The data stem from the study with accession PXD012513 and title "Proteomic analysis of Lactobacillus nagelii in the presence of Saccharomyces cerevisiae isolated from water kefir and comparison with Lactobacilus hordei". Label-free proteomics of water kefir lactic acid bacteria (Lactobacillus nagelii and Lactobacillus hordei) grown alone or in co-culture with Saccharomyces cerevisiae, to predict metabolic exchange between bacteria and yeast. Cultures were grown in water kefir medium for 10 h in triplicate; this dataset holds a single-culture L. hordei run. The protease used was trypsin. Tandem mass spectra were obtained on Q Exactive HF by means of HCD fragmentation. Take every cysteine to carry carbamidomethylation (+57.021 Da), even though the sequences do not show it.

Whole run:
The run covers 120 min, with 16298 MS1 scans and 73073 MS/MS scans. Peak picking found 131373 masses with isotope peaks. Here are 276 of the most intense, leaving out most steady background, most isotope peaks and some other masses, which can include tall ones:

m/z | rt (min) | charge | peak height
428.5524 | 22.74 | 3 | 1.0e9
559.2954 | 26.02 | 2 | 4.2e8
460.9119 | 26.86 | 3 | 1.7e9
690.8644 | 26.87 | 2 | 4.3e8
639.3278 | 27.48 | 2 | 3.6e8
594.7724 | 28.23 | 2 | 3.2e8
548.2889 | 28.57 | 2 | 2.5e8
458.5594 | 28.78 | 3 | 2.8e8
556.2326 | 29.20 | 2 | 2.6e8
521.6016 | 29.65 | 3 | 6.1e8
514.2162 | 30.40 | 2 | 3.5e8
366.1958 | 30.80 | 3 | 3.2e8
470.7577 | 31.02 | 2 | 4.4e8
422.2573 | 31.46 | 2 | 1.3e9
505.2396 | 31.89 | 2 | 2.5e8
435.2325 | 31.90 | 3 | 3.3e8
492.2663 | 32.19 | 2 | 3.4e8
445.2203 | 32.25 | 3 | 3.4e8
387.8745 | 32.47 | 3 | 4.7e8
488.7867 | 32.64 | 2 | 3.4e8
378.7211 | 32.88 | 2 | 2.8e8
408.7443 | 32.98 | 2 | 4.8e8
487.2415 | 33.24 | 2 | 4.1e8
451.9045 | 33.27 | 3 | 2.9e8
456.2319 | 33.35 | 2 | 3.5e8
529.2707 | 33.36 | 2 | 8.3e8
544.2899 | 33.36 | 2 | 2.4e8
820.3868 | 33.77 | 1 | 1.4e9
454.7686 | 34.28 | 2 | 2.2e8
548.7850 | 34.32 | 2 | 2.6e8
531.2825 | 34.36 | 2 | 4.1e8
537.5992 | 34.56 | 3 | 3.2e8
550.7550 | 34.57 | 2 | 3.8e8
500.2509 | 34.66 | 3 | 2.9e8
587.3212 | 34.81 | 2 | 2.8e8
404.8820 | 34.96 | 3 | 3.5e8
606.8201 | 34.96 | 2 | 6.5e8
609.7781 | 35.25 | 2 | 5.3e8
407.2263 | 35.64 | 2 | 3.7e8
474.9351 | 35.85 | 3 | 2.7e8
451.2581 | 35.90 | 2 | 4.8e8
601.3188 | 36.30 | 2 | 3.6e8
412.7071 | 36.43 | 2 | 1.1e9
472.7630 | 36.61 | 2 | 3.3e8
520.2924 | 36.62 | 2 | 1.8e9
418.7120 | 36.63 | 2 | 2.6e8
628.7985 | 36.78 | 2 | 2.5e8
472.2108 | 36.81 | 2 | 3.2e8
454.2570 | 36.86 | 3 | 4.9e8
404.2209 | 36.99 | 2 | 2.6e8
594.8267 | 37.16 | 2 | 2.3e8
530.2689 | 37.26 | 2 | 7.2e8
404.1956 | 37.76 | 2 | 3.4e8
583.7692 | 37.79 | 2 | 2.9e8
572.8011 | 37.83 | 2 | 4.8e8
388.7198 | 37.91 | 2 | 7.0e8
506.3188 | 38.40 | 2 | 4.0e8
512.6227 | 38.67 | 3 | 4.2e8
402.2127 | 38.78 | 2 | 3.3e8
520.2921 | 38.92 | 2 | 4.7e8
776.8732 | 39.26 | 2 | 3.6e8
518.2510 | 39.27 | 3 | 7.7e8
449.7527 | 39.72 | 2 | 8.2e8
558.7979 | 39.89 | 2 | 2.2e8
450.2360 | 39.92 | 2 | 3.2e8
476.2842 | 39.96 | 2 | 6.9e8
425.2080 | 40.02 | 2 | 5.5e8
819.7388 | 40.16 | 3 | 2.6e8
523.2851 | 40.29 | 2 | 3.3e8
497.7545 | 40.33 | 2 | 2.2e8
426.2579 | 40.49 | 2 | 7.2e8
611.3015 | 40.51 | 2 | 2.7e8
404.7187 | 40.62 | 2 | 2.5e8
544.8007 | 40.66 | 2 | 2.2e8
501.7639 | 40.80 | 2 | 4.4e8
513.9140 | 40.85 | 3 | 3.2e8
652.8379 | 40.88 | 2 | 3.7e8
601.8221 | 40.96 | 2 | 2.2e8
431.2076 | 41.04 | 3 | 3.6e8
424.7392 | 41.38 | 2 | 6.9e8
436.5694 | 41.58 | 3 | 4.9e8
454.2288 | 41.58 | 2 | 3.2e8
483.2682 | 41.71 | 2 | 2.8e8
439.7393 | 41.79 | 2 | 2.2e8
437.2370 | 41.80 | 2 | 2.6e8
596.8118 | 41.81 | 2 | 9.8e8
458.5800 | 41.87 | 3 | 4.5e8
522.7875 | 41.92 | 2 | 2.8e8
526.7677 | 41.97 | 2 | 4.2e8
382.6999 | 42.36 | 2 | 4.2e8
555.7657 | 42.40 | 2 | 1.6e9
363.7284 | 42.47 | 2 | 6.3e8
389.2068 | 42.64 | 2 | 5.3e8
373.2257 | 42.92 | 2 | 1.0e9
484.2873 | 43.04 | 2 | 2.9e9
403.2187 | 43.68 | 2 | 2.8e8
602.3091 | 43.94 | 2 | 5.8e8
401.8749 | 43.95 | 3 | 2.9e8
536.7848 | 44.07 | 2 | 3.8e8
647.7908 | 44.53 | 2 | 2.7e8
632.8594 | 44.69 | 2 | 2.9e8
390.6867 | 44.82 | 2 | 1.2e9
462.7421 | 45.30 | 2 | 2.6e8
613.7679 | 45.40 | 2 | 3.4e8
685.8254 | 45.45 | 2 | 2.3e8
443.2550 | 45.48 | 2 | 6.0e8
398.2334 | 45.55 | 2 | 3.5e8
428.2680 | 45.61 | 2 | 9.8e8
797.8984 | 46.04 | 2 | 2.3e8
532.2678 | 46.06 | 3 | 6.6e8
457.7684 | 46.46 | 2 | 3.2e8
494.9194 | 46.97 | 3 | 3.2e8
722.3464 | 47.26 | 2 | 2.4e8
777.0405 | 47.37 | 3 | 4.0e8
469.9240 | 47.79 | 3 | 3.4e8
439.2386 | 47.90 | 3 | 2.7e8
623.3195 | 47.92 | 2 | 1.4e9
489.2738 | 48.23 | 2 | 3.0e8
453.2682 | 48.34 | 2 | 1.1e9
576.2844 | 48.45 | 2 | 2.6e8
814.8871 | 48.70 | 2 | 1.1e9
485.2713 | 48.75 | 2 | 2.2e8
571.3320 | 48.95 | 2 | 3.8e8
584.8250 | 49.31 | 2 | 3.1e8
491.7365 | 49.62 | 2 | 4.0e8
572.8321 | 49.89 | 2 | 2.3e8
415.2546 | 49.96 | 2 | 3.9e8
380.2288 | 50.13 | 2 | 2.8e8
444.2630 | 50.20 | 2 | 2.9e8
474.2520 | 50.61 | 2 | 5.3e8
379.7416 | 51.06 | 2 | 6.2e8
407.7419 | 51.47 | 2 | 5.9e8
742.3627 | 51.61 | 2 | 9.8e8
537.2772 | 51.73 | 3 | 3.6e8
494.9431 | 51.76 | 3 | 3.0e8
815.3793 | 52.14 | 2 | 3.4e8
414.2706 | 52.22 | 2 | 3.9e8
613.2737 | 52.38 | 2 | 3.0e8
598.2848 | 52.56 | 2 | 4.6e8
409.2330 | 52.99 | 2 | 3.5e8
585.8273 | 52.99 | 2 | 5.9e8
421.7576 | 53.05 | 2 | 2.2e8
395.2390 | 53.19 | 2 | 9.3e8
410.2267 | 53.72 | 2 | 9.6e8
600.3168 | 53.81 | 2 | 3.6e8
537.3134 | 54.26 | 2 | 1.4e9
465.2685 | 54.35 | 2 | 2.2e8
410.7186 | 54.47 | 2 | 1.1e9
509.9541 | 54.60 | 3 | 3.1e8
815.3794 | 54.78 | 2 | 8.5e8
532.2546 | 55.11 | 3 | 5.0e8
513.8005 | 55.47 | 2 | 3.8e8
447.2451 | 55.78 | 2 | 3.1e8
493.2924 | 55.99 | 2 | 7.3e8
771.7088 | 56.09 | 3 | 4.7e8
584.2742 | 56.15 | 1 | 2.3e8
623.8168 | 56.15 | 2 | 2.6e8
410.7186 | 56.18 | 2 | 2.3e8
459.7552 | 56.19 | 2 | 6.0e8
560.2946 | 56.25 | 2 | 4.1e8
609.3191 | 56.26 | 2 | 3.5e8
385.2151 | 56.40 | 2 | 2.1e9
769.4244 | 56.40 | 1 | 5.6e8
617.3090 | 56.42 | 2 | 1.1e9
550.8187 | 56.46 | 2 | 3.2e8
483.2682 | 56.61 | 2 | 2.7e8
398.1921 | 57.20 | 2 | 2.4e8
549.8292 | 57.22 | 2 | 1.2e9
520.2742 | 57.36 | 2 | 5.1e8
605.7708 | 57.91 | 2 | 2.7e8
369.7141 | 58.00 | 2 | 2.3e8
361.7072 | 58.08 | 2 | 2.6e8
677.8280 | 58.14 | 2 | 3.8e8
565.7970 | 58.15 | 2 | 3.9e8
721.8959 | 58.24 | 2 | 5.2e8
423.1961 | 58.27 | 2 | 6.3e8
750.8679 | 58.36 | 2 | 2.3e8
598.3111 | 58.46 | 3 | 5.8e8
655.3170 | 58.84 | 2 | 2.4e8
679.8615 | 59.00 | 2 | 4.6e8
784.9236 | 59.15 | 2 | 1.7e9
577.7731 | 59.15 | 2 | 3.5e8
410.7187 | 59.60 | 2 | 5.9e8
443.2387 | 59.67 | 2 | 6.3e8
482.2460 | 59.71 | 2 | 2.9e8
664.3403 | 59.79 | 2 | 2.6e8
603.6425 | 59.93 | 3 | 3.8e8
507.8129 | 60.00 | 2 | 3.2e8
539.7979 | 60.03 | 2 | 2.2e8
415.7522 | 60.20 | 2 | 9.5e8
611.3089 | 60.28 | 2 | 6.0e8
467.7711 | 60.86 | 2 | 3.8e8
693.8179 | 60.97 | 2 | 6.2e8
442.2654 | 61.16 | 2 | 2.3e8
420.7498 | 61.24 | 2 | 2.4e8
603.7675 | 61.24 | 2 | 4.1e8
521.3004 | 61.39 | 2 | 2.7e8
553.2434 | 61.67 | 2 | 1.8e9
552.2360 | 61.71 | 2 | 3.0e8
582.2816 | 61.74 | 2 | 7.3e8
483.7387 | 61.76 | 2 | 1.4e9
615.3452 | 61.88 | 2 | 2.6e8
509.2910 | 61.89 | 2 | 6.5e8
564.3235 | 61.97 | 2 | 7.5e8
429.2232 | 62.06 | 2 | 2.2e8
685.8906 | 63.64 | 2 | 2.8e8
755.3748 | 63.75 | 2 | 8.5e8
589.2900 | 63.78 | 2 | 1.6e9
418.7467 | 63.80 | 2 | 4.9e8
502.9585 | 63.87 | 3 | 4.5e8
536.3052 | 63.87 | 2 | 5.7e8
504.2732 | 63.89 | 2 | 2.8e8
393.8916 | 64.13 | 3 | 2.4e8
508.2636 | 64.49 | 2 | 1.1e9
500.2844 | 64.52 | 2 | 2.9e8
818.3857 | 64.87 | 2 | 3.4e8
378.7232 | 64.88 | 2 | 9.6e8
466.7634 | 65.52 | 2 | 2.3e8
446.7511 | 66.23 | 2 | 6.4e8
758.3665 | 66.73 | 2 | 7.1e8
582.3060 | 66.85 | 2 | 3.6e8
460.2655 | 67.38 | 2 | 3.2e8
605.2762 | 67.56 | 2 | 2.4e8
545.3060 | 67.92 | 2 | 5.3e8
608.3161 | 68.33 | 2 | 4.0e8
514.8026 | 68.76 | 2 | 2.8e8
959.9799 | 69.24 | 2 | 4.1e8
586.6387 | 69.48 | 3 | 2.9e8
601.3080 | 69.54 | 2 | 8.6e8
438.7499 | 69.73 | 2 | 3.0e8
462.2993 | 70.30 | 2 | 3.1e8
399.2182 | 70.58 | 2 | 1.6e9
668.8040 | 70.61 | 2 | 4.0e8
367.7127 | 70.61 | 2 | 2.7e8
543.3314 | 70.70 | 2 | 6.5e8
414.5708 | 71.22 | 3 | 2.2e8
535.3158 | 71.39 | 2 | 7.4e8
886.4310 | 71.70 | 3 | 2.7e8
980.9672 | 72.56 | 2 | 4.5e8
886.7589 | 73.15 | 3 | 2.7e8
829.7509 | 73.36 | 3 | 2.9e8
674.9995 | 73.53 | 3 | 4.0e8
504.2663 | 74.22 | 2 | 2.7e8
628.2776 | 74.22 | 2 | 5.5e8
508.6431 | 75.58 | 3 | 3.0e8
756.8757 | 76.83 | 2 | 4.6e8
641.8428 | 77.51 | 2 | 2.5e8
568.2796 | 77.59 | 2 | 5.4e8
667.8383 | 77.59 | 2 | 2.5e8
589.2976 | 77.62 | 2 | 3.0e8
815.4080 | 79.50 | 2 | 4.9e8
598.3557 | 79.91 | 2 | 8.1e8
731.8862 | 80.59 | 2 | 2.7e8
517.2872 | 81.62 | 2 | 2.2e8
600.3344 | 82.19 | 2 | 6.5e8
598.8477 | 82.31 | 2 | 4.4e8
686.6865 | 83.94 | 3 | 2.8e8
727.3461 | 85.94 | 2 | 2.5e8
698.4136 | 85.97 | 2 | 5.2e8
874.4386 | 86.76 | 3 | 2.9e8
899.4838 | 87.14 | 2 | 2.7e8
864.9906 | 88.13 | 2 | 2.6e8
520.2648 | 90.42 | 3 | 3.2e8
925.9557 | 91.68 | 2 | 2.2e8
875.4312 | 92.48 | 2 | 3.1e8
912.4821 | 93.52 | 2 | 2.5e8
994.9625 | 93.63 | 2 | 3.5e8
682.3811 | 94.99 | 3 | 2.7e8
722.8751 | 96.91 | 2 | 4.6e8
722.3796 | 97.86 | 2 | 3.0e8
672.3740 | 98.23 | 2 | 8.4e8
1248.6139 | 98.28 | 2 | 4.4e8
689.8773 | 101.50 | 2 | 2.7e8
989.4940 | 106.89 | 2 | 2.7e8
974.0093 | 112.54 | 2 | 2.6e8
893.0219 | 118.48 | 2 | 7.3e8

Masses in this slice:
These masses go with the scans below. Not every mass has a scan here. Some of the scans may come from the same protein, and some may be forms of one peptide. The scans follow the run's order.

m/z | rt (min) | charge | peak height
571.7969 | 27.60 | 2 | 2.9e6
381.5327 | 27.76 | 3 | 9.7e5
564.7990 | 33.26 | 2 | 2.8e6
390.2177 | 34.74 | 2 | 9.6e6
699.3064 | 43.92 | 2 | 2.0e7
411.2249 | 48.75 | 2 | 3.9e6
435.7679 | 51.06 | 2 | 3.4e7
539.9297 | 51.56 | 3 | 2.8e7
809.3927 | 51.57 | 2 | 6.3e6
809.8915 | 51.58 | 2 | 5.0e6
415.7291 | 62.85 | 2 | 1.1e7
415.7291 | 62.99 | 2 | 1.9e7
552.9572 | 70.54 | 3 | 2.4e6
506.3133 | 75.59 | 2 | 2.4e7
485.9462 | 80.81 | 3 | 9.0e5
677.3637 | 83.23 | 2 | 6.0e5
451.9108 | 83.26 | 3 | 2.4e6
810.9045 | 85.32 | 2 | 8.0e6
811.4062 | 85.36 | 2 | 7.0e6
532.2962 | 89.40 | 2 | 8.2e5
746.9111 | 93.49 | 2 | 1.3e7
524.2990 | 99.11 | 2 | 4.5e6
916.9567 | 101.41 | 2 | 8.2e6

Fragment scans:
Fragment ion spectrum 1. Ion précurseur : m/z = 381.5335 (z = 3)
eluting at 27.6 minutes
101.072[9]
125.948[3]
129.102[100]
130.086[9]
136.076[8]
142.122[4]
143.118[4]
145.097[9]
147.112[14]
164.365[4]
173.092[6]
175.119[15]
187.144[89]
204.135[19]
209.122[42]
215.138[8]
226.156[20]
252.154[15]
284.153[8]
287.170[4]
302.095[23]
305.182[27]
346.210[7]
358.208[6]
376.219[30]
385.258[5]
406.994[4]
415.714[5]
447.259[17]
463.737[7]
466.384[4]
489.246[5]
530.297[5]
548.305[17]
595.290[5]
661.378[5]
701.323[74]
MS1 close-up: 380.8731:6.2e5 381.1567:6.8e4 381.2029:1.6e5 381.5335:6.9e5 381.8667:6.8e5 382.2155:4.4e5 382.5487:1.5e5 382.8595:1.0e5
Interpreted peaks:
y(1) +K: 147.112
y(2) +G: 204.135
y(3) +T: 305.182
y(4) +A: 376.219
y(5) +A: 447.259
y(6) +T: 548.305
b(5): 595.290
y(1)-H2O: 129.102
y(1)-NH3: 130.086
y(3)-H2O: 287.170
y(4)-H2O: 358.208
y(6)-H2O: 530.297
imm. Y: 136.076
Top candidate: M(ox)KYGVTAATGK
Confidence in the match: confident
Other candidates: -
From: NAD(P)-dependent oxidoreductase (BSQ49_11065, A0A3S6QWX8, Liquorilactobacillus hordei)

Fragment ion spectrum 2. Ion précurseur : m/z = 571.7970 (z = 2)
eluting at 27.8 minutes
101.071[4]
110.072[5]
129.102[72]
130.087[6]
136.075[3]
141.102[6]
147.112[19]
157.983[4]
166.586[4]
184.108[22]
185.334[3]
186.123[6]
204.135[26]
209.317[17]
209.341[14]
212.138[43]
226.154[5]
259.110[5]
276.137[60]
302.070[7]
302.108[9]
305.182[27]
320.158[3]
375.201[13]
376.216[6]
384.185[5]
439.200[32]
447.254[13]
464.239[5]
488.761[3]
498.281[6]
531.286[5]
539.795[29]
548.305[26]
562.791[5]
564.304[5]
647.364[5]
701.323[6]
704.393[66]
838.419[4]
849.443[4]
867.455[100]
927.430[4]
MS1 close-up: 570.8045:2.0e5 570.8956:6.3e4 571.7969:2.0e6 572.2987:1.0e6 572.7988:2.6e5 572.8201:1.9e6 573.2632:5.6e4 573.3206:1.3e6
The same neutral mass as scan 1, at another charge and at about the same time. Recurring here: that scan's y(1), y(2), y(3), y(4), y(5) and y(6).
Interpreted peaks:
y(1) +K: 147.112
y(2) +G: 204.135
y(3) +T: 305.182
y(4) +A: 376.216
y(5) +A: 447.254
y(6) +T: 548.305
y(7) +V: 647.364
y(8) +G: 704.393
y(9) +Y: 867.455
y(10) 2+ +K: 498.281
b(2) +M(ox)K: 276.137
b(3) +Y: 439.200
b(7) 2+: 384.185
b(8) +A: 838.419
y(1)-H2O: 129.102
y(1)-NH3: 130.087
y(2)-H2O: 186.123
y(6)-NH3: 531.286
y(9)-H2O: 849.443
b(2)-CH4SO: 212.138
b(2)-NH3: 259.110
b(3)-CH4SO: 375.201
precursor-CH4SO 2+: 539.795
precursor-H2O 2+: 562.791
int. YGV: 320.158
imm. Y: 136.075
Top candidate: M(ox)KYGVTAATGK
Confidence in the match: confident
Other candidates: -
From: NAD(P)-dependent oxidoreductase (BSQ49_11065, A0A3S6QWX8, Liquorilactobacillus hordei)

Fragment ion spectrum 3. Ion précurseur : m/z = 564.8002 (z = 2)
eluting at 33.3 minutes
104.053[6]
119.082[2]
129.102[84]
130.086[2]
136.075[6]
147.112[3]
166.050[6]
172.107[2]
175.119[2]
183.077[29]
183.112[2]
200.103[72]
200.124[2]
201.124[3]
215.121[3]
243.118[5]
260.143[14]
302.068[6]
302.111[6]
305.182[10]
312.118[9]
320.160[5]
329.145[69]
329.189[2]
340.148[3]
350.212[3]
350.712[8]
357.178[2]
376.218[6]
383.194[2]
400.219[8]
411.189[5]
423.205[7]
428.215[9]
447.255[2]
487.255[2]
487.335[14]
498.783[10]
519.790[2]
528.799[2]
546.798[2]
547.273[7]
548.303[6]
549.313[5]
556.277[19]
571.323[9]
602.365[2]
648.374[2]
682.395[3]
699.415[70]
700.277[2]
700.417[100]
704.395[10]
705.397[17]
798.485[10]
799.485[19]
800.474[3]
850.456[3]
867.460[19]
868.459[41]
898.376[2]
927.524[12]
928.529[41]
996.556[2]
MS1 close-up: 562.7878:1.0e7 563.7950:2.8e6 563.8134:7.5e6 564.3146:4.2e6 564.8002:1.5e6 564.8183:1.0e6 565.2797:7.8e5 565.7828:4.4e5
Interpreted peaks:
y(1) +K: 147.112
y(3) +TG: 305.182
y(4) +A: 376.218
y(5) +A: 447.255
y(6) +T: 548.303
y(8) +GV: 704.395
y(9) +Y: 867.460
b(2) +MK: 260.143
b(3) +Y: 423.205
y(1)-H2O: 129.102
y(1)-NH3: 130.086
b(2)-NH3: 243.118
imm. M: 104.053
imm. Y: 136.075
y(8) isotope: 705.397
y(9) isotope: 868.459
Top candidate: MKYGVTAATGK as its M+2 isotope
Confidence in the match: fairly confident
Other candidates: -
From: NAD(P)-dependent oxidoreductase (BSQ49_11065, A0A3S6QWX8, Liquorilactobacillus hordei)

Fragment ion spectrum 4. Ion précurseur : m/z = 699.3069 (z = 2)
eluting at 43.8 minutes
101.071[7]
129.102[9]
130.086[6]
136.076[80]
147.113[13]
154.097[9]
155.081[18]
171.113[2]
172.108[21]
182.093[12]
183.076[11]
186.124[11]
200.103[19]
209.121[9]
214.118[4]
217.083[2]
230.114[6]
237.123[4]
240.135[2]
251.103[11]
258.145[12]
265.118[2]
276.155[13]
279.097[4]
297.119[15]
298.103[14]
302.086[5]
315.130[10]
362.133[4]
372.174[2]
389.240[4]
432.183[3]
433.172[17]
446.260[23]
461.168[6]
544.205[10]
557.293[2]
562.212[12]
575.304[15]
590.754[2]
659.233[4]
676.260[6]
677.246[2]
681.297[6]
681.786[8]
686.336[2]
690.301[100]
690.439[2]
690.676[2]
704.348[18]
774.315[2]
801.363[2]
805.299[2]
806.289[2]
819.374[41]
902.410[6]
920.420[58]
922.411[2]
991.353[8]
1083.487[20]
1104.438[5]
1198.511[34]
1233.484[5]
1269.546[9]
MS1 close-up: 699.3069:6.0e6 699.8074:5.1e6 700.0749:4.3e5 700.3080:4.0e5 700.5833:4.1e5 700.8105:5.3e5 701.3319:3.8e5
Interpreted peaks:
y(1) +K: 147.113
y(2) +E: 276.155
y(3) +L: 389.240
y(4) +G: 446.260
y(5) +E: 575.304
y(6) +E: 704.348
y(7) +D: 819.374
y(8) +T: 920.420
y(9) +Y: 1083.487
y(10) +D: 1198.511
y(11) +A: 1269.546
b(2) +QA: 200.103
b(3) +D: 315.130
y(1)-H2O: 129.102
y(1)-NH3: 130.086
y(2)-H2O: 258.145
y(5)-H2O: 557.293
y(6)-H2O: 686.336
y(7)-H2O: 801.363
y(8)-H2O: 902.410
y(10)-H2O 2+: 590.754
b(2)-H2O: 182.093
b(2)-NH3: 183.076
b(3)-H2O: 297.119
b(3)-NH3: 298.103
b(4)-NH3: 461.168
b(5)-NH3: 562.212
b(6)-H2O: 676.260
b(6)-NH3: 677.246
b(7)-H2O: 805.299
b(7)-NH3: 806.289
b(11)-H2O: 1233.484
a(1): 101.071
a(2): 172.108
precursor-H2O 2+: 690.301
int. GL: 171.113
int. TD: 217.083
int. YT-CO: 237.123
int. DY-CO: 251.103
int. YT: 265.118
int. DY: 279.097
imm. Y: 136.076
Top candidate: QADYTDEEGLEK
Confidence in the match: confident
Other candidates: -
From: NAD(P)-dependent oxidoreductase (BSQ49_11065, A0A3S6QWX8, Liquorilactobacillus hordei)

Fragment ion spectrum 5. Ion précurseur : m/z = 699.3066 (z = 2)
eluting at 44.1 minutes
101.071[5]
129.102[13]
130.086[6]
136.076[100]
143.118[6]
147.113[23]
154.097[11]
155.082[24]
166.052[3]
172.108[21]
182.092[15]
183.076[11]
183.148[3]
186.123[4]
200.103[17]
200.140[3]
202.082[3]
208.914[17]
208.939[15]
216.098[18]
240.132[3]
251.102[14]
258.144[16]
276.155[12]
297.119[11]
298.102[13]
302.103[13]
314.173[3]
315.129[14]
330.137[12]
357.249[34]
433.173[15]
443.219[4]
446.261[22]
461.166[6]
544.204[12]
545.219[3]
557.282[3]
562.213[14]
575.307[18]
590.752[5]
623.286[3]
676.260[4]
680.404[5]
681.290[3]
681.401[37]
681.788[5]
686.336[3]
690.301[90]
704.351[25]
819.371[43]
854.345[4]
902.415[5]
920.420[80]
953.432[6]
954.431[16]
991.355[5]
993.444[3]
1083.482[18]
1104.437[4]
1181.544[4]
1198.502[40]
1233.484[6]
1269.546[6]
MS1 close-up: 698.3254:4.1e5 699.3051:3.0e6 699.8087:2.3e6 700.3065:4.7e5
Same precursor as scan 4 and at about the same time. Shared peaks include scan 4's y(4), y(5), y(6), y(7), y(8), y(9), y(10) and y(11).
Interpreted peaks:
y(1) +K: 147.113
y(2) +E: 276.155
y(4) +GL: 446.261
y(5) +E: 575.307
y(6) +E: 704.351
y(7) +D: 819.371
y(8) +T: 920.420
y(9) +Y: 1083.482
y(10) +D: 1198.502
y(11) +A: 1269.546
b(2) +QA: 200.103
b(3) +D: 315.129
y(1)-H2O: 129.102
y(1)-NH3: 130.086
y(2)-H2O: 258.144
y(6)-H2O: 686.336
y(8)-H2O: 902.415
y(10)-H2O 2+: 590.752
b(2)-H2O: 182.092
b(2)-NH3: 183.076
b(3)-H2O: 297.119
b(3)-NH3: 298.102
b(4)-NH3: 461.166
b(5)-NH3: 562.213
b(6)-H2O: 676.260
b(9)-H2O: 991.355
b(10)-H2O: 1104.437
b(11)-H2O: 1233.484
a(1): 101.071
a(2): 172.108
precursor-H2O 2+: 690.301
imm. Y: 136.076
Top candidate: QADYTDEEGLEK
Confidence in the match: confident
Other candidates: -
From: NAD(P)-dependent oxidoreductase (BSQ49_11065, A0A3S6QWX8, Liquorilactobacillus hordei)

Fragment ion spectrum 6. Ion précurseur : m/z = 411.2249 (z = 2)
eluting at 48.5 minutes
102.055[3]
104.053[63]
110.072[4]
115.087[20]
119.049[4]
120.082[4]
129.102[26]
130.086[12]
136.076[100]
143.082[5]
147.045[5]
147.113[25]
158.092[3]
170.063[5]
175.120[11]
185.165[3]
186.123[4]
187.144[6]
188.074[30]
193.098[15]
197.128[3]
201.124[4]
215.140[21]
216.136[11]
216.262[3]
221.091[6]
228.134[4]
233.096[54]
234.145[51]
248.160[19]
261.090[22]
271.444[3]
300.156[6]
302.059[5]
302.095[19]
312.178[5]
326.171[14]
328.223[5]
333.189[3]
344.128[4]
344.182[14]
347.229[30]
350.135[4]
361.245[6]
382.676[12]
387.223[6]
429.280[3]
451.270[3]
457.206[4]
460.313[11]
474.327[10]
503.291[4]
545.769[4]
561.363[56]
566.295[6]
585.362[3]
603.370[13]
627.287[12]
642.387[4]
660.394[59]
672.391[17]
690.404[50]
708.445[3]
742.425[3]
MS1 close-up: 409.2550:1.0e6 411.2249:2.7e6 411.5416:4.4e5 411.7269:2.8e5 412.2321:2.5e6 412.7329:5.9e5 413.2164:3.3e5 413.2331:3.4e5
Interpreted peaks:
y(1) +K: 147.113
y(2) +S: 234.145
y(3) +I: 347.229
y(4) +L: 460.313
y(5) +T: 561.363
y(6) +E: 690.404
b(2) +ME: 261.090
y(1)-H2O: 129.102
y(1)-NH3: 130.086
y(2)-H2O: 216.136
y(6)-H2O: 672.391
b(3)-H2O: 344.128
a(2): 233.096
int. TL-CO: 187.144
int. TL-H2O: 197.128
int. IS: 201.124
int. TL: 215.140
int. ETL-H2O: 326.171
int. TLI: 328.223
int. ETL: 344.182
imm. E: 102.055
imm. M: 104.053
Top candidate: METLISK
Confidence in the match: confident
Other candidates: -
From: 1-(5-phosphoribosyl)-5-[(5-phosphoribosylamino)methylideneamino] imidazole-4-carboxamide isomerase (hisA, A0A3S6QQ65, Liquorilactobacillus hordei)

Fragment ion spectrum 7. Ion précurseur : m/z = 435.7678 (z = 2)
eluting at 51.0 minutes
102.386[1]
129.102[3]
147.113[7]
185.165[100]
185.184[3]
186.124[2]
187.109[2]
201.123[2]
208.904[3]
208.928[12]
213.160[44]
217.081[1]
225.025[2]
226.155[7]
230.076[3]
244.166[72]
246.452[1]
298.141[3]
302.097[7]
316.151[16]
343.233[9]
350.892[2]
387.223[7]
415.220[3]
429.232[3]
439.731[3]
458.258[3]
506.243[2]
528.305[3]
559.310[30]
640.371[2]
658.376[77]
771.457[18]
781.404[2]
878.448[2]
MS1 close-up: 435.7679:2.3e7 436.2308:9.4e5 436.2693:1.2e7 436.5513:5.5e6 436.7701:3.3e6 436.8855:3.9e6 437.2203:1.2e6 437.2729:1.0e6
Interpreted peaks:
y(1) +K: 147.113
y(2) +P: 244.166
y(3) +V: 343.233
y(4) +D: 458.258
y(5) +T: 559.310
y(6) +V: 658.376
y(7) +L: 771.457
b(2) +VL: 213.160
b(5) +VTD: 528.305
y(1)-H2O: 129.102
y(2)-H2O: 226.155
y(6)-H2O: 640.371
a(2): 185.165
int. VT: 201.123
int. TD: 217.081
int. VTD-H2O: 298.141
int. VTD: 316.151
int. VTDV: 415.220
int. LVTD: 429.232
Top candidate: VLVTDVPK
Confidence in the match: confident
Other candidates: -
From: NAD(P)-dependent oxidoreductase (BSQ49_11065, A0A3S6QWX8, Liquorilactobacillus hordei)

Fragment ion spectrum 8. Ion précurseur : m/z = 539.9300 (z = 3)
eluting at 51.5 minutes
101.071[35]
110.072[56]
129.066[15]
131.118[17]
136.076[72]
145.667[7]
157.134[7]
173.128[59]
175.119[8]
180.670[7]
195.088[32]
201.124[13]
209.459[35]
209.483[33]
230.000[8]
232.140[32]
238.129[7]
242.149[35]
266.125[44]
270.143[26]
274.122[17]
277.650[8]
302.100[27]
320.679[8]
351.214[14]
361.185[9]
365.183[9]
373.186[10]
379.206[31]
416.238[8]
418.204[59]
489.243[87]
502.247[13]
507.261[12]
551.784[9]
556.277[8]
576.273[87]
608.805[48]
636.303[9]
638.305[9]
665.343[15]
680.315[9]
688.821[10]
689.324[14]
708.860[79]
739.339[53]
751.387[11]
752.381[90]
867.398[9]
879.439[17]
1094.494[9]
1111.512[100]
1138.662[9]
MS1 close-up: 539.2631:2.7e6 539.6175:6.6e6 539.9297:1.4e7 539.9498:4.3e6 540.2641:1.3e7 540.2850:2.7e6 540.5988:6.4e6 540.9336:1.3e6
Interpreted peaks:
y(1) +R: 175.119
y(2) +G: 232.140
y(3) +E: 361.185
y(4) +G: 418.204
y(5) +A: 489.243
y(6) +S: 576.273
y(7) +Y: 739.339
y(8) +Q: 867.398
y(10) +PF: 1111.512
y(13) 2+ +AGH: 688.821
b(2) +GA: 129.066
b(3) +L: 242.149
b(6) +AGH: 507.261
b(8) +PF: 751.387
b(9) +Q: 879.439
y(10)-NH3: 1094.494
y(13)-NH3 2+: 680.315
b(11)-H2O 2+: 556.277
a(2): 101.071
int. GH: 195.088
int. AGH: 266.125
int. PFQ: 373.186
int. LAGH: 379.206
imm. H: 110.072
imm. Y: 136.076
y(13) 2+ isotope: 689.324
Top candidate: GALAGHPFQYSAGEGR
Confidence in the match: confident
Other candidates: -
From: NAD(P)-dependent oxidoreductase (BSQ49_11065, A0A3S6QWX8, Liquorilactobacillus hordei)

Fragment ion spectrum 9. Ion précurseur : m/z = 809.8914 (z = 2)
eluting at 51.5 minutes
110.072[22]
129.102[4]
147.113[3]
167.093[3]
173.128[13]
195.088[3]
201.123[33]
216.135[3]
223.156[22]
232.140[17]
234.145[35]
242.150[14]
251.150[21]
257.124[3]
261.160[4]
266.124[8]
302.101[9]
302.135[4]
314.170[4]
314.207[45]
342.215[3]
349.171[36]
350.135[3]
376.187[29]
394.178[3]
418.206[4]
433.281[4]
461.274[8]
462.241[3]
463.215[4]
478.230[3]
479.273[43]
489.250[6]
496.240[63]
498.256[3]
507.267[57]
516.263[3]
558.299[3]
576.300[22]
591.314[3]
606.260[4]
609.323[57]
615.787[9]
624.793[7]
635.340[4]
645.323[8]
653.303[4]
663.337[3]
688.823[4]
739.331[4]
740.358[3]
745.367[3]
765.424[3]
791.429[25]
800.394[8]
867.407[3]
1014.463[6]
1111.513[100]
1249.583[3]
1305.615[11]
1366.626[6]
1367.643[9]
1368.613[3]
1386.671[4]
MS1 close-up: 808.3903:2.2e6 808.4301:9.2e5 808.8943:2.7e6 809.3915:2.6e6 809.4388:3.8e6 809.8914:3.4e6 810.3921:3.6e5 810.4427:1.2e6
Interpreted peaks:
y(2) +GR: 232.140
y(4) +GE: 418.206
y(5) +A: 489.250
y(7) +YS: 739.331
y(8) +Q: 867.407
y(9) +F: 1014.463
y(10) +P: 1111.513
y(11) 2+ +H: 624.793
y(12) +G: 1305.615
y(12) 2+: 653.303
y(13) 2+ +A: 688.823
y(14) 2+ +L: 745.367
b(3) +GAL: 242.150
b(6) +AGH: 507.267
b(14): 1386.671
y(11)-H2O 2+: 615.787
b(14)-H2O: 1368.613
a(6): 479.273
precursor-H2O 2+: 800.394
int. AGH: 266.124
imm. H: 110.072
Top candidate: GALAGHPFQYSAGEGR as its M+1 isotope
Confidence in the match: confident
Other candidates: -
From: NAD(P)-dependent oxidoreductase (BSQ49_11065, A0A3S6QWX8, Liquorilactobacillus hordei)

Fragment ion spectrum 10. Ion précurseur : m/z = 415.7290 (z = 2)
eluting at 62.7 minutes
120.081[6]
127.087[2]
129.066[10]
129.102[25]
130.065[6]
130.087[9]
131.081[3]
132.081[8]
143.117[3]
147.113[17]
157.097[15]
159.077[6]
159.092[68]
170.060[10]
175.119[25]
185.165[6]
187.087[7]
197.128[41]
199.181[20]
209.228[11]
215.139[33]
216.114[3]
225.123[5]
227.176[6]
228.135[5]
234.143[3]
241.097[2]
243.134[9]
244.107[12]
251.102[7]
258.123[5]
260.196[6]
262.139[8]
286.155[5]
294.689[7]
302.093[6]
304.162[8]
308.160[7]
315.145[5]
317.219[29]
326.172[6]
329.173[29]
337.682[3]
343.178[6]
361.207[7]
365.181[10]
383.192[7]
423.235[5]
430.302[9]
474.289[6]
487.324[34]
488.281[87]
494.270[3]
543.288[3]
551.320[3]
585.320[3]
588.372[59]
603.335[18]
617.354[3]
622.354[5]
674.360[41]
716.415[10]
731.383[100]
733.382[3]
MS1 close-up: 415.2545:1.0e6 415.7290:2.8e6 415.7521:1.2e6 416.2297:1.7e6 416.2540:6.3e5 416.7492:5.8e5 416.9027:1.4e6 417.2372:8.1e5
Interpreted peaks:
y(1) +R: 175.119
y(2) +E: 304.162
y(4) +AL: 488.281
y(5) +W: 674.360
y(5) 2+: 337.682
y(6) +G: 731.383
b(2) +VG: 157.097
b(3) +W: 343.178
y(2)-H2O: 286.155
y(5)-NH3 2+: 329.173
a(2): 129.102
int. LE-CO: 215.139
int. GW-CO: 216.114
int. LE-H2O: 225.123
int. LE: 243.134
int. GW: 244.107
int. WA: 258.123
int. GWA: 315.145
imm. W: 159.092
Top candidate: VGWALER
Confidence in the match: confident
Other candidates: -
From: NAD(P)-dependent oxidoreductase (BSQ49_11065, A0A3S6QWX8, Liquorilactobacillus hordei)
Likely co-fragmented peptide: LLEIVDK (2+, m/z 415.25): y(1) 147.113, b(2) 227.176, y(2) 262.139, y(3) 361.207, y(4) 474.289, y(5) 603.335, y(6) 716.415

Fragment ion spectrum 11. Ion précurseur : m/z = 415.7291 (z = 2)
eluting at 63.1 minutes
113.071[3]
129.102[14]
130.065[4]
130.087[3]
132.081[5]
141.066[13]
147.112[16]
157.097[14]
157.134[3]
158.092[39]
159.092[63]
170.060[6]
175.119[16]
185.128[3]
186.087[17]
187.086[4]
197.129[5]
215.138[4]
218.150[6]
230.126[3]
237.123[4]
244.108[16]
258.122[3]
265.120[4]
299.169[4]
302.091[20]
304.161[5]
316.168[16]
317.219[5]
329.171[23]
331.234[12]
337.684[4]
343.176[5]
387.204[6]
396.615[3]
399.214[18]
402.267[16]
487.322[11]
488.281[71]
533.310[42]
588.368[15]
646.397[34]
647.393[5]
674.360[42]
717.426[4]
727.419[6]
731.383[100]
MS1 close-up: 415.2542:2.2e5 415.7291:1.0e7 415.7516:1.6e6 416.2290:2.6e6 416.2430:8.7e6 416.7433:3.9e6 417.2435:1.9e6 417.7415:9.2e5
The same precursor as scan 10 and at about the same time. The peaks in common include that scan's b(2), b(3), y(1), y(2), y(4), y(5), y(5) 2+ and y(6).
Interpreted peaks:
y(1) +R: 175.119
y(2) +E: 304.161
y(4) +AL: 488.281
y(5) +W: 674.360
y(5) 2+: 337.684
y(6) +G: 731.383
b(2) +VG: 157.097
b(3) +W: 343.176
y(1)-NH3: 158.092
y(5)-NH3 2+: 329.171
a(2): 129.102
int. AL-CO: 157.134
int. AL: 185.128
int. GW: 244.108
int. WA: 258.122
imm. W: 159.092
Top candidate: VGWALER
Confidence in the match: confident
Other candidates: -
From: NAD(P)-dependent oxidoreductase (BSQ49_11065, A0A3S6QWX8, Liquorilactobacillus hordei)
Likely co-fragmented peptide: NALMALAK (2+, m/z 416.24): y(1) 147.112, b(2) 186.087, y(2) 218.150, b(3) 299.169, y(3) 331.234, y(4) 402.267, y(5) 533.310, y(6) 646.397, y(7) 717.426

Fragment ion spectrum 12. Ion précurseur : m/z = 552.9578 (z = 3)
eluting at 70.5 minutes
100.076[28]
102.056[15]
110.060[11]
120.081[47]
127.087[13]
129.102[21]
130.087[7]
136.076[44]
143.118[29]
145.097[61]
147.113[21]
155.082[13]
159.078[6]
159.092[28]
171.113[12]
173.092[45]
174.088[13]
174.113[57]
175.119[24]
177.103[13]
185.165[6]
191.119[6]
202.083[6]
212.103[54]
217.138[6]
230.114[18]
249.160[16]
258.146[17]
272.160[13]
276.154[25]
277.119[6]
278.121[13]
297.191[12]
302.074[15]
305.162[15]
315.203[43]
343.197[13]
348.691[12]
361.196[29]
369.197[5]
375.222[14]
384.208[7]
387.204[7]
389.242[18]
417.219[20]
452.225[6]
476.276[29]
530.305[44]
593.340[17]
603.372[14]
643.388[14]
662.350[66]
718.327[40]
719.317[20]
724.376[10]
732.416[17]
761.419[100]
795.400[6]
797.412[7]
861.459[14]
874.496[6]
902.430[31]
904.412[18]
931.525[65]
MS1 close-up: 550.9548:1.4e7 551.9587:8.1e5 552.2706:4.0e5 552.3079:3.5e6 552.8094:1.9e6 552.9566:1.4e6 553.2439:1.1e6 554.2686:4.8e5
Interpreted peaks:
y(1) +K: 147.113
y(2) +E: 276.154
y(3) +I: 389.242
y(5) +TL: 603.372
y(6) +E: 732.416
y(7) +E: 861.459
b(6): 724.376
b(7) +A: 795.400
y(1)-H2O: 129.102
y(1)-NH3: 130.087
y(2)-H2O: 258.146
a(2): 249.160
imm. E: 102.056
imm. F: 120.081
imm. Y: 136.076
Top candidate: LYKGDFAEETLIEK as its M+1 isotope
Confidence in the match: fairly confident
Other candidates: -
From: 1-(5-phosphoribosyl)-5-[(5-phosphoribosylamino)methylideneamino] imidazole-4-carboxamide isomerase (hisA, A0A3S6QQ65, Liquorilactobacillus hordei)

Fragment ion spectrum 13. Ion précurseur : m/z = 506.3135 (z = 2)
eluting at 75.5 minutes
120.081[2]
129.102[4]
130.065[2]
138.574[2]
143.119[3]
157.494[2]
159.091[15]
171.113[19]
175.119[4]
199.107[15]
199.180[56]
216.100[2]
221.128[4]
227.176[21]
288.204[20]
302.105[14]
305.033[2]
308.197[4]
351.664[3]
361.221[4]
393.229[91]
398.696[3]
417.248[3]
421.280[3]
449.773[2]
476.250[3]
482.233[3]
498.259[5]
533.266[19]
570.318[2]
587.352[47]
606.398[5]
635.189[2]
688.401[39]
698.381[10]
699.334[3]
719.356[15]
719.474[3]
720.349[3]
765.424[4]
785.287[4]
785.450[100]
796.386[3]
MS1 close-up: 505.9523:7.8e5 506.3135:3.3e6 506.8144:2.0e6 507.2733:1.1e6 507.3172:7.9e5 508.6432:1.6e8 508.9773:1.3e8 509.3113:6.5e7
Interpreted peaks:
y(1) +R: 175.119
y(2) +I: 288.204
y(3) +E: 417.248
y(5) +GI: 587.352
y(6) +T: 688.401
y(7) +P: 785.450
y(7) 2+: 393.229
y(8) 2+ +L: 449.773
b(2) +IL: 227.176
a(2): 199.180
int. GI-CO: 143.119
int. GI: 171.113
int. PT: 199.107
int. PTGIE: 498.259
Top candidate: ILPTGIEIR
Confidence in the match: confident
Other candidates: -
From: NAD(P)-dependent oxidoreductase (BSQ49_11065, A0A3S6QWX8, Liquorilactobacillus hordei)

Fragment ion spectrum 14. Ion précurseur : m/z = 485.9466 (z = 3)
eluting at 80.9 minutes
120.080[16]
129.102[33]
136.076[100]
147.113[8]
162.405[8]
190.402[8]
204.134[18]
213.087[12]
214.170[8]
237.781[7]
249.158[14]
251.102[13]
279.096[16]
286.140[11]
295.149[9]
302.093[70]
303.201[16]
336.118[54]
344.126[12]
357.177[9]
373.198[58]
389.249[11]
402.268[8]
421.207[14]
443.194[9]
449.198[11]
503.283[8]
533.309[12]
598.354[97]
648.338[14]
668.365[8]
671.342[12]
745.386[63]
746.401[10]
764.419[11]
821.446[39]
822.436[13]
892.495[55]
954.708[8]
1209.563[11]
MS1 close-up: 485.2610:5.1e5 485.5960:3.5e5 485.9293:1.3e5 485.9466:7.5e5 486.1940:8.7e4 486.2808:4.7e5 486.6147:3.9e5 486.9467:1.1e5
Interpreted peaks:
y(1) +K: 147.113
y(2) +G: 204.134
y(3) +V: 303.201
y(4) +V: 402.268
y(5) +M: 533.309
y(6) +D: 648.338
y(7) +P: 745.386
y(7) 2+: 373.198
b(6): 598.354
y(1)-H2O: 129.102
int. PDM: 344.126
int. VAAD: 357.177
int. PDMV: 443.194
Top candidate: KLVAADLPDMVVGK
Confidence in the match: confident
Other candidates: -
From: 1-(5-phosphoribosyl)-5-[(5-phosphoribosylamino)methylideneamino] imidazole-4-carboxamide isomerase (hisA, A0A3S6QQ65, Liquorilactobacillus hordei)
Likely co-fragmented peptide: IGDYLAGDLFNKK (3+, m/z 485.26): b(3) 286.140, y(3) 389.249, b(4) 449.198, y(7) 821.446

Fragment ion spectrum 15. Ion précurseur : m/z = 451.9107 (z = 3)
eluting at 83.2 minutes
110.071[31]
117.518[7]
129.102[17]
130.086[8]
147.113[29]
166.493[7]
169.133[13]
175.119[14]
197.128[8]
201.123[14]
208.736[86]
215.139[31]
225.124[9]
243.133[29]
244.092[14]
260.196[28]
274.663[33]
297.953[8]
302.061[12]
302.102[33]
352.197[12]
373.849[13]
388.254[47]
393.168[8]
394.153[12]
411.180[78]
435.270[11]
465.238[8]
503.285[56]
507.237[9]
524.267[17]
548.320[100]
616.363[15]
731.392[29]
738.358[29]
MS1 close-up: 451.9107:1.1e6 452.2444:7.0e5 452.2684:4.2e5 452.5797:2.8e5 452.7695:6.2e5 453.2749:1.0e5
Interpreted peaks:
y(1) +K: 147.113
y(2) +L: 260.196
y(4) +GA: 388.254
y(5) +D: 503.285
y(6) +L: 616.363
y(7) +D: 731.392
b(3) +CLH: 411.180
b(4) +L: 524.267
b(6) +VD: 738.358
y(1)-H2O: 129.102
y(1)-NH3: 130.086
b(3)-H2O: 393.168
int. DGA: 244.092
imm. H: 110.071
Top candidate: CLHLVDLDGALK
Confidence in the match: confident
Other candidates: -
From: 1-(5-phosphoribosyl)-5-[(5-phosphoribosylamino)methylideneamino] imidazole-4-carboxamide isomerase (hisA, A0A3S6QQ65, Liquorilactobacillus hordei)

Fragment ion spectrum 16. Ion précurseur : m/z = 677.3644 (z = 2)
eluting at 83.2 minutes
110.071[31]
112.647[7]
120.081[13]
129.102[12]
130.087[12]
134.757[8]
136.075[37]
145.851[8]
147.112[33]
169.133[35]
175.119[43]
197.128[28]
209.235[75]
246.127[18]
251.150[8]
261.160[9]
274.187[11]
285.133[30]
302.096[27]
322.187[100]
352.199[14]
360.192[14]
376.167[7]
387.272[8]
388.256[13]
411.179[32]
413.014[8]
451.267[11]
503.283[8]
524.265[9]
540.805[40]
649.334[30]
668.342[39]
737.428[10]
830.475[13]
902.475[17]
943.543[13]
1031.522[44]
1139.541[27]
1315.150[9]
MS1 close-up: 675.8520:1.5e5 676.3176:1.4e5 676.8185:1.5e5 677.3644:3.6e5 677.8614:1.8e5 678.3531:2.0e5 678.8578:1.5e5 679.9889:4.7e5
The same neutral mass as scan 15, in a different charge state and at about the same time. Shared peaks include that scan's b(3), b(4), y(1), y(4) and y(5).
Interpreted peaks:
y(1) +K: 147.112
y(4) +GAL: 388.256
y(5) +D: 503.283
y(9): 943.543
y(10) 2+ +H: 540.805
b(3) +CLH: 411.179
b(4) +L: 524.265
y(1)-H2O: 129.102
y(1)-NH3: 130.087
a(2): 246.127
imm. H: 110.071
Top candidate: CLHLVDLDGALK
Confidence in the match: confident
Other candidates: -
From: 1-(5-phosphoribosyl)-5-[(5-phosphoribosylamino)methylideneamino] imidazole-4-carboxamide isomerase (hisA, A0A3S6QQ65, Liquorilactobacillus hordei)

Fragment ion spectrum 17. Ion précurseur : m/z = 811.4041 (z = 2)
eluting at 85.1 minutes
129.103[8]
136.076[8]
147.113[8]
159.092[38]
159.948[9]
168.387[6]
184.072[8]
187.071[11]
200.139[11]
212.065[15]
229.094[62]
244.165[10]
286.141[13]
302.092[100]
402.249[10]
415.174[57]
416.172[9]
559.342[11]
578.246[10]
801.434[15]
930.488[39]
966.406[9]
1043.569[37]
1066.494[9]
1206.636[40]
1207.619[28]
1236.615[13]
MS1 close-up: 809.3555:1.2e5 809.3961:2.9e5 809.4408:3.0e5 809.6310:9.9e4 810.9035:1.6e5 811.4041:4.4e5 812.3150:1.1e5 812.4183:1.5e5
Interpreted peaks:
y(1) +K: 147.113
y(5): 559.342
y(7) +NQ: 801.434
y(8) +E: 930.488
y(9) +L: 1043.569
y(10) +Y: 1206.636
b(2) +NN: 229.094
b(3) +W: 415.174
b(4) +Y: 578.246
y(1)-H2O: 129.103
b(2)-NH3: 212.065
int. AD: 187.071
imm. Y: 136.076
imm. W: 159.092
Top candidate: NNWYLENQADLIK as its M+1 isotope
Confidence in the match: confident
Other candidates: -
From: NAD(P)-dependent oxidoreductase (BSQ49_11065, A0A3S6QWX8, Liquorilactobacillus hordei)

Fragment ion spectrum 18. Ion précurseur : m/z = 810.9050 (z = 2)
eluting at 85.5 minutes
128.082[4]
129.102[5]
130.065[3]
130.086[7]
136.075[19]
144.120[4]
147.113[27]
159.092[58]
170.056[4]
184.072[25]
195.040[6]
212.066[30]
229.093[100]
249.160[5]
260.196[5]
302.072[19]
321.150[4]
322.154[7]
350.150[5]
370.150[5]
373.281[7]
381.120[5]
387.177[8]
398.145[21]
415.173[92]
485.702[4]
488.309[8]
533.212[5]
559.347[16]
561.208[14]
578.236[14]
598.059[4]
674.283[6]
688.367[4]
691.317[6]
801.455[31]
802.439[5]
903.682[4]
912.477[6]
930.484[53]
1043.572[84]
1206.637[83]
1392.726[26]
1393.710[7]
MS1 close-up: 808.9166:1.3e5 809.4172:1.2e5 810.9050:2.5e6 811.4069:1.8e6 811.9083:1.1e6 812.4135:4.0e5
Interpreted peaks:
y(1) +K: 147.113
y(2) +I: 260.196
y(3) +L: 373.281
y(4) +D: 488.309
y(5) +A: 559.347
y(8) +ENQ: 930.484
y(9) +L: 1043.572
y(10) +Y: 1206.637
y(11) +W: 1392.726
b(2) +NN: 229.093
b(3) +W: 415.173
b(4) +Y: 578.236
b(5) +L: 691.317
y(1)-H2O: 129.102
y(1)-NH3: 130.086
y(8)-H2O: 912.477
b(2)-NH3: 212.066
b(3)-NH3: 398.145
b(4)-NH3: 561.208
a(3): 387.177
int. WY-CO: 322.154
int. WY: 350.150
imm. Y: 136.075
imm. W: 159.092
Top candidate: NNWYLENQADLIK
Confidence in the match: confident
Other candidates: -
From: NAD(P)-dependent oxidoreductase (BSQ49_11065, A0A3S6QWX8, Liquorilactobacillus hordei)

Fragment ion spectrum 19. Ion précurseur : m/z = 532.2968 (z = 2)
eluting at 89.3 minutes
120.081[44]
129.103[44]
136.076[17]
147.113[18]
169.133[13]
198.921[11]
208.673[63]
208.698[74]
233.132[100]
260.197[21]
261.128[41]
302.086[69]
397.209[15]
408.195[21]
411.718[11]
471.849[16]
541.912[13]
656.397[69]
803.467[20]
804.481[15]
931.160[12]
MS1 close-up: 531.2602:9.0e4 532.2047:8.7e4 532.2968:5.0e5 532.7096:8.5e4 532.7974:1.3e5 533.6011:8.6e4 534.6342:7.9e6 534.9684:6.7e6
Interpreted peaks:
y(1) +K: 147.113
y(2) +L: 260.197
y(6): 656.397
y(7) +F: 803.467
b(2) +M(ox)I: 261.128
b(3) +F: 408.195
y(1)-H2O: 129.103
a(2): 233.132
int. PAID: 397.209
imm. F: 120.081
Top candidate: M(ox)IFPAIDLK
Confidence in the match: confident
Other candidates: -
From: 1-(5-phosphoribosyl)-5-[(5-phosphoribosylamino)methylideneamino] imidazole-4-carboxamide isomerase (hisA, A0A3S6QQ65, Liquorilactobacillus hordei)

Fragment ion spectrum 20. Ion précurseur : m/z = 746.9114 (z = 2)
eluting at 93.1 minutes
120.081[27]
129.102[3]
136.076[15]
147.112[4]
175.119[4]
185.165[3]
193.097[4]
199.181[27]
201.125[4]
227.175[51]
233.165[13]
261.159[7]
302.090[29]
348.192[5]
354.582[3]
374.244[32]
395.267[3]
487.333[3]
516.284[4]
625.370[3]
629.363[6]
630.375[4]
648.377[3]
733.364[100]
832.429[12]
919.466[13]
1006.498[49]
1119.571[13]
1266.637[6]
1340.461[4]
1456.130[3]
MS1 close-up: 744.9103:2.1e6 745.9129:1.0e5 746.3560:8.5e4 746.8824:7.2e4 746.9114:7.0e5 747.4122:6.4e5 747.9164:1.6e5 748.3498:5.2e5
Interpreted peaks:
y(1) +R: 175.119
y(7): 733.364
y(8) +V: 832.429
y(9) +S: 919.466
y(10) +S: 1006.498
y(11) +I: 1119.571
y(12) +F: 1266.637
b(2) +LL: 227.175
b(3) +F: 374.244
b(4) +I: 487.333
a(2): 199.181
int. IS: 201.125
int. LF-CO: 233.165
int. LF: 261.159
int. FIS: 348.192
imm. F: 120.081
imm. Y: 136.076
Top candidate: LLFISSVPGGSYPR
Confidence in the match: confident
Other candidates: -
From: NAD(P)-dependent oxidoreductase (BSQ49_11065, A0A3S6QWX8, Liquorilactobacillus hordei)

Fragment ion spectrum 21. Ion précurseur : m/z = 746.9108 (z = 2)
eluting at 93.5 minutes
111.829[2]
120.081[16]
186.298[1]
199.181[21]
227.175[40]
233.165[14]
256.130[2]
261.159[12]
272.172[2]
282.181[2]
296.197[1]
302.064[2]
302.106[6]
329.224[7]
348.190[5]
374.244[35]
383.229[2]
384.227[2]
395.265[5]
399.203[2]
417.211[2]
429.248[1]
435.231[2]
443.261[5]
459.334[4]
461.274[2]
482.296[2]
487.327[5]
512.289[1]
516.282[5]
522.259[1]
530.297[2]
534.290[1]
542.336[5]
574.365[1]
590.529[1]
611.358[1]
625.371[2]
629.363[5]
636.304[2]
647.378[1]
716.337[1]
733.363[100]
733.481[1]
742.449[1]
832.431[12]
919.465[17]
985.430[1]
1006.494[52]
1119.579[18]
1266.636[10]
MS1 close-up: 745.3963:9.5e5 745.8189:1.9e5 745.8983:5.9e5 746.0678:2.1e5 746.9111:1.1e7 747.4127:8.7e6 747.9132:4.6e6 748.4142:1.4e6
The same precursor as scan 20 and at about the same time. Shared peaks include scan 20's b(3), b(4), y(7), y(8), y(9), y(10), y(11) and y(12).
Interpreted peaks:
y(2) +PR: 272.172
y(3) +Y: 435.231
y(6) +GGS: 636.304
y(7) +P: 733.363
y(8) +V: 832.431
y(9) +S: 919.465
y(10) +S: 1006.494
y(11) +I: 1119.579
y(12) +F: 1266.636
b(2) +LL: 227.175
b(3) +F: 374.244
b(4) +I: 487.327
b(5) +S: 574.365
y(7)-NH3: 716.337
b(7)-H2O: 742.449
a(2): 199.181
a(4): 459.334
int. LF-CO: 233.165
int. LF: 261.159
int. FIS: 348.190
int. LFIS: 461.274
imm. F: 120.081
Top candidate: LLFISSVPGGSYPR
Confidence in the match: confident
Other candidates: -
From: NAD(P)-dependent oxidoreductase (BSQ49_11065, A0A3S6QWX8, Liquorilactobacillus hordei)

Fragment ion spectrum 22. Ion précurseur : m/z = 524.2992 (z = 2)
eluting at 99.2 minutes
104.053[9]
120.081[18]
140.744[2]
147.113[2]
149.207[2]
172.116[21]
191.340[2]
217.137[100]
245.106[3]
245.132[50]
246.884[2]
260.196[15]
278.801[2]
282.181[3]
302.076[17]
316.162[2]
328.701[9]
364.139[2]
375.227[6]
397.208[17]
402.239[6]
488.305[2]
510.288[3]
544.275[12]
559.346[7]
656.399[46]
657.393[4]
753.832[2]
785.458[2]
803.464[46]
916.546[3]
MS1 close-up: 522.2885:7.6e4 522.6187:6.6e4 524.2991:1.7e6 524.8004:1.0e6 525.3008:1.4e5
Compared with scan 19, this peptide measures about 16.00 Da lighter. Recurring here: scan 19's y(1), y(2), y(6) and y(7). Shifted by that mass: scan 19's b(2) to 245.132.
Interpreted peaks:
y(1) +K: 147.113
y(2) +L: 260.196
y(3) +D: 375.227
y(4) +I: 488.305
y(5) +A: 559.346
y(6) +P: 656.399
y(6) 2+: 328.701
y(7) +F: 803.464
y(7) 2+: 402.239
y(8) +I: 916.546
b(2) +MI: 245.132
y(7)-H2O: 785.458
a(2): 217.137
int. PAI: 282.181
int. PAID: 397.208
imm. M: 104.053
imm. F: 120.081
Top candidate: MIFPAIDLK
Confidence in the match: confident
Other candidates: -
From: 1-(5-phosphoribosyl)-5-[(5-phosphoribosylamino)methylideneamino] imidazole-4-carboxamide isomerase (hisA, A0A3S6QQ65, Liquorilactobacillus hordei)

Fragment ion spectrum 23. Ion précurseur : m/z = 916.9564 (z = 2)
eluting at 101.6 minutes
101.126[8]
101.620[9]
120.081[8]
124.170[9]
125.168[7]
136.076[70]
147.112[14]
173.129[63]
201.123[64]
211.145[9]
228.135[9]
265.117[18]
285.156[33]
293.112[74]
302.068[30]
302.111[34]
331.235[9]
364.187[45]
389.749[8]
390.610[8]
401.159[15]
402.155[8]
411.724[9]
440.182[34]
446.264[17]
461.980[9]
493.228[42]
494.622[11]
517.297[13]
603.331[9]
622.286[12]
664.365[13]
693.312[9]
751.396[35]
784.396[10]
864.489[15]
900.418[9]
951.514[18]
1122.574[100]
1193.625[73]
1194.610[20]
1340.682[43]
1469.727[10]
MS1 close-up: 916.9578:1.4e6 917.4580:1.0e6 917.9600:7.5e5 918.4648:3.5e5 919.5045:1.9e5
Interpreted peaks:
y(1) +K: 147.112
y(3) +LA: 331.235
y(4) +D: 446.264
y(5) +A: 517.297
y(6) +F: 664.365
y(7) +S: 751.396
y(8) +L: 864.489
y(9) +S: 951.514
y(11) +GN: 1122.574
y(12) +A: 1193.625
y(13) +F: 1340.682
y(14) +E: 1469.727
b(2) +TV: 201.123
b(3) +Y: 364.187
b(4) +E: 493.228
b(5)-H2O: 622.286
a(2): 173.129
int. YE-CO: 265.117
int. YE: 293.112
int. YEF: 440.182
imm. F: 120.081
imm. Y: 136.076
Top candidate: TVYEFAGNSLSFADLAK
Confidence in the match: confident
Other candidates: -
From: NAD(P)-dependent oxidoreductase (BSQ49_11065, A0A3S6QWX8, Liquorilactobacillus hordei)

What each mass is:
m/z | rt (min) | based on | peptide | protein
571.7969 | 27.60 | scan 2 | M(ox)KYGVTAATGK | NAD(P)-dependent oxidoreductase (A0A3S6QWX8)
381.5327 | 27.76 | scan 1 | M(ox)KYGVTAATGK | NAD(P)-dependent oxidoreductase (A0A3S6QWX8)
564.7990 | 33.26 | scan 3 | MKYGVTAATGK as its M+2 isotope | NAD(P)-dependent oxidoreductase (A0A3S6QWX8)
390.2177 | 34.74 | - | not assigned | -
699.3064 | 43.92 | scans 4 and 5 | QADYTDEEGLEK | NAD(P)-dependent oxidoreductase (A0A3S6QWX8)
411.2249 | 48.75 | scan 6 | METLISK | hisA
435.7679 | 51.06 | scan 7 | VLVTDVPK | NAD(P)-dependent oxidoreductase (A0A3S6QWX8)
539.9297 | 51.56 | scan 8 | GALAGHPFQYSAGEGR | NAD(P)-dependent oxidoreductase (A0A3S6QWX8)
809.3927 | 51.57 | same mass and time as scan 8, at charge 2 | GALAGHPFQYSAGEGR | NAD(P)-dependent oxidoreductase (A0A3S6QWX8)
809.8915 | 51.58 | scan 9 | GALAGHPFQYSAGEGR as its M+1 isotope | NAD(P)-dependent oxidoreductase (A0A3S6QWX8)
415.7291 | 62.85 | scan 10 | VGWALER | NAD(P)-dependent oxidoreductase (A0A3S6QWX8)
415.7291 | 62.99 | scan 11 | VGWALER | NAD(P)-dependent oxidoreductase (A0A3S6QWX8)
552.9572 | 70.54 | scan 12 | LYKGDFAEETLIEK as its M+1 isotope | hisA
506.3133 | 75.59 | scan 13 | ILPTGIEIR | NAD(P)-dependent oxidoreductase (A0A3S6QWX8)
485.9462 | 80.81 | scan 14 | KLVAADLPDMVVGK | hisA
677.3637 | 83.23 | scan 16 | CLHLVDLDGALK | hisA
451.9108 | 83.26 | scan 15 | CLHLVDLDGALK | hisA
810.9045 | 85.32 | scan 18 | NNWYLENQADLIK | NAD(P)-dependent oxidoreductase (A0A3S6QWX8)
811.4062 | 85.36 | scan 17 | NNWYLENQADLIK as its M+1 isotope | NAD(P)-dependent oxidoreductase (A0A3S6QWX8)
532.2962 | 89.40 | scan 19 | M(ox)IFPAIDLK | hisA
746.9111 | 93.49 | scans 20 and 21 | LLFISSVPGGSYPR | NAD(P)-dependent oxidoreductase (A0A3S6QWX8)
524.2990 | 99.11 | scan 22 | MIFPAIDLK | hisA
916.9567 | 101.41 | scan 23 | TVYEFAGNSLSFADLAK | NAD(P)-dependent oxidoreductase (A0A3S6QWX8)

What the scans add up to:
- Scans 1, 2, 3, 4, 5, 7, 8, 9, 10, 11, 13, 17, 18, 20, 21 and 23: 9 peptides of NAD(P)-dependent oxidoreductase (BSQ49_11065, A0A3S6QWX8, Liquorilactobacillus hordei). These scans cover residues 1-11, 42-62, 70-83, 140-175 and 184-208 of its 281 residues.
- Scans 6, 12, 14, 15, 16, 19 and 22: 5 peptides of 1-(5-phosphoribosyl)-5-[(5-phosphoribosylamino)methylideneamino] imidazole-4-carboxamide isomerase (hisA, A0A3S6QQ65, Liquorilactobacillus hordei). These scans cover residues 1-9, 16-29, 45-56, 148-154 and 208-221 of its 241 residues.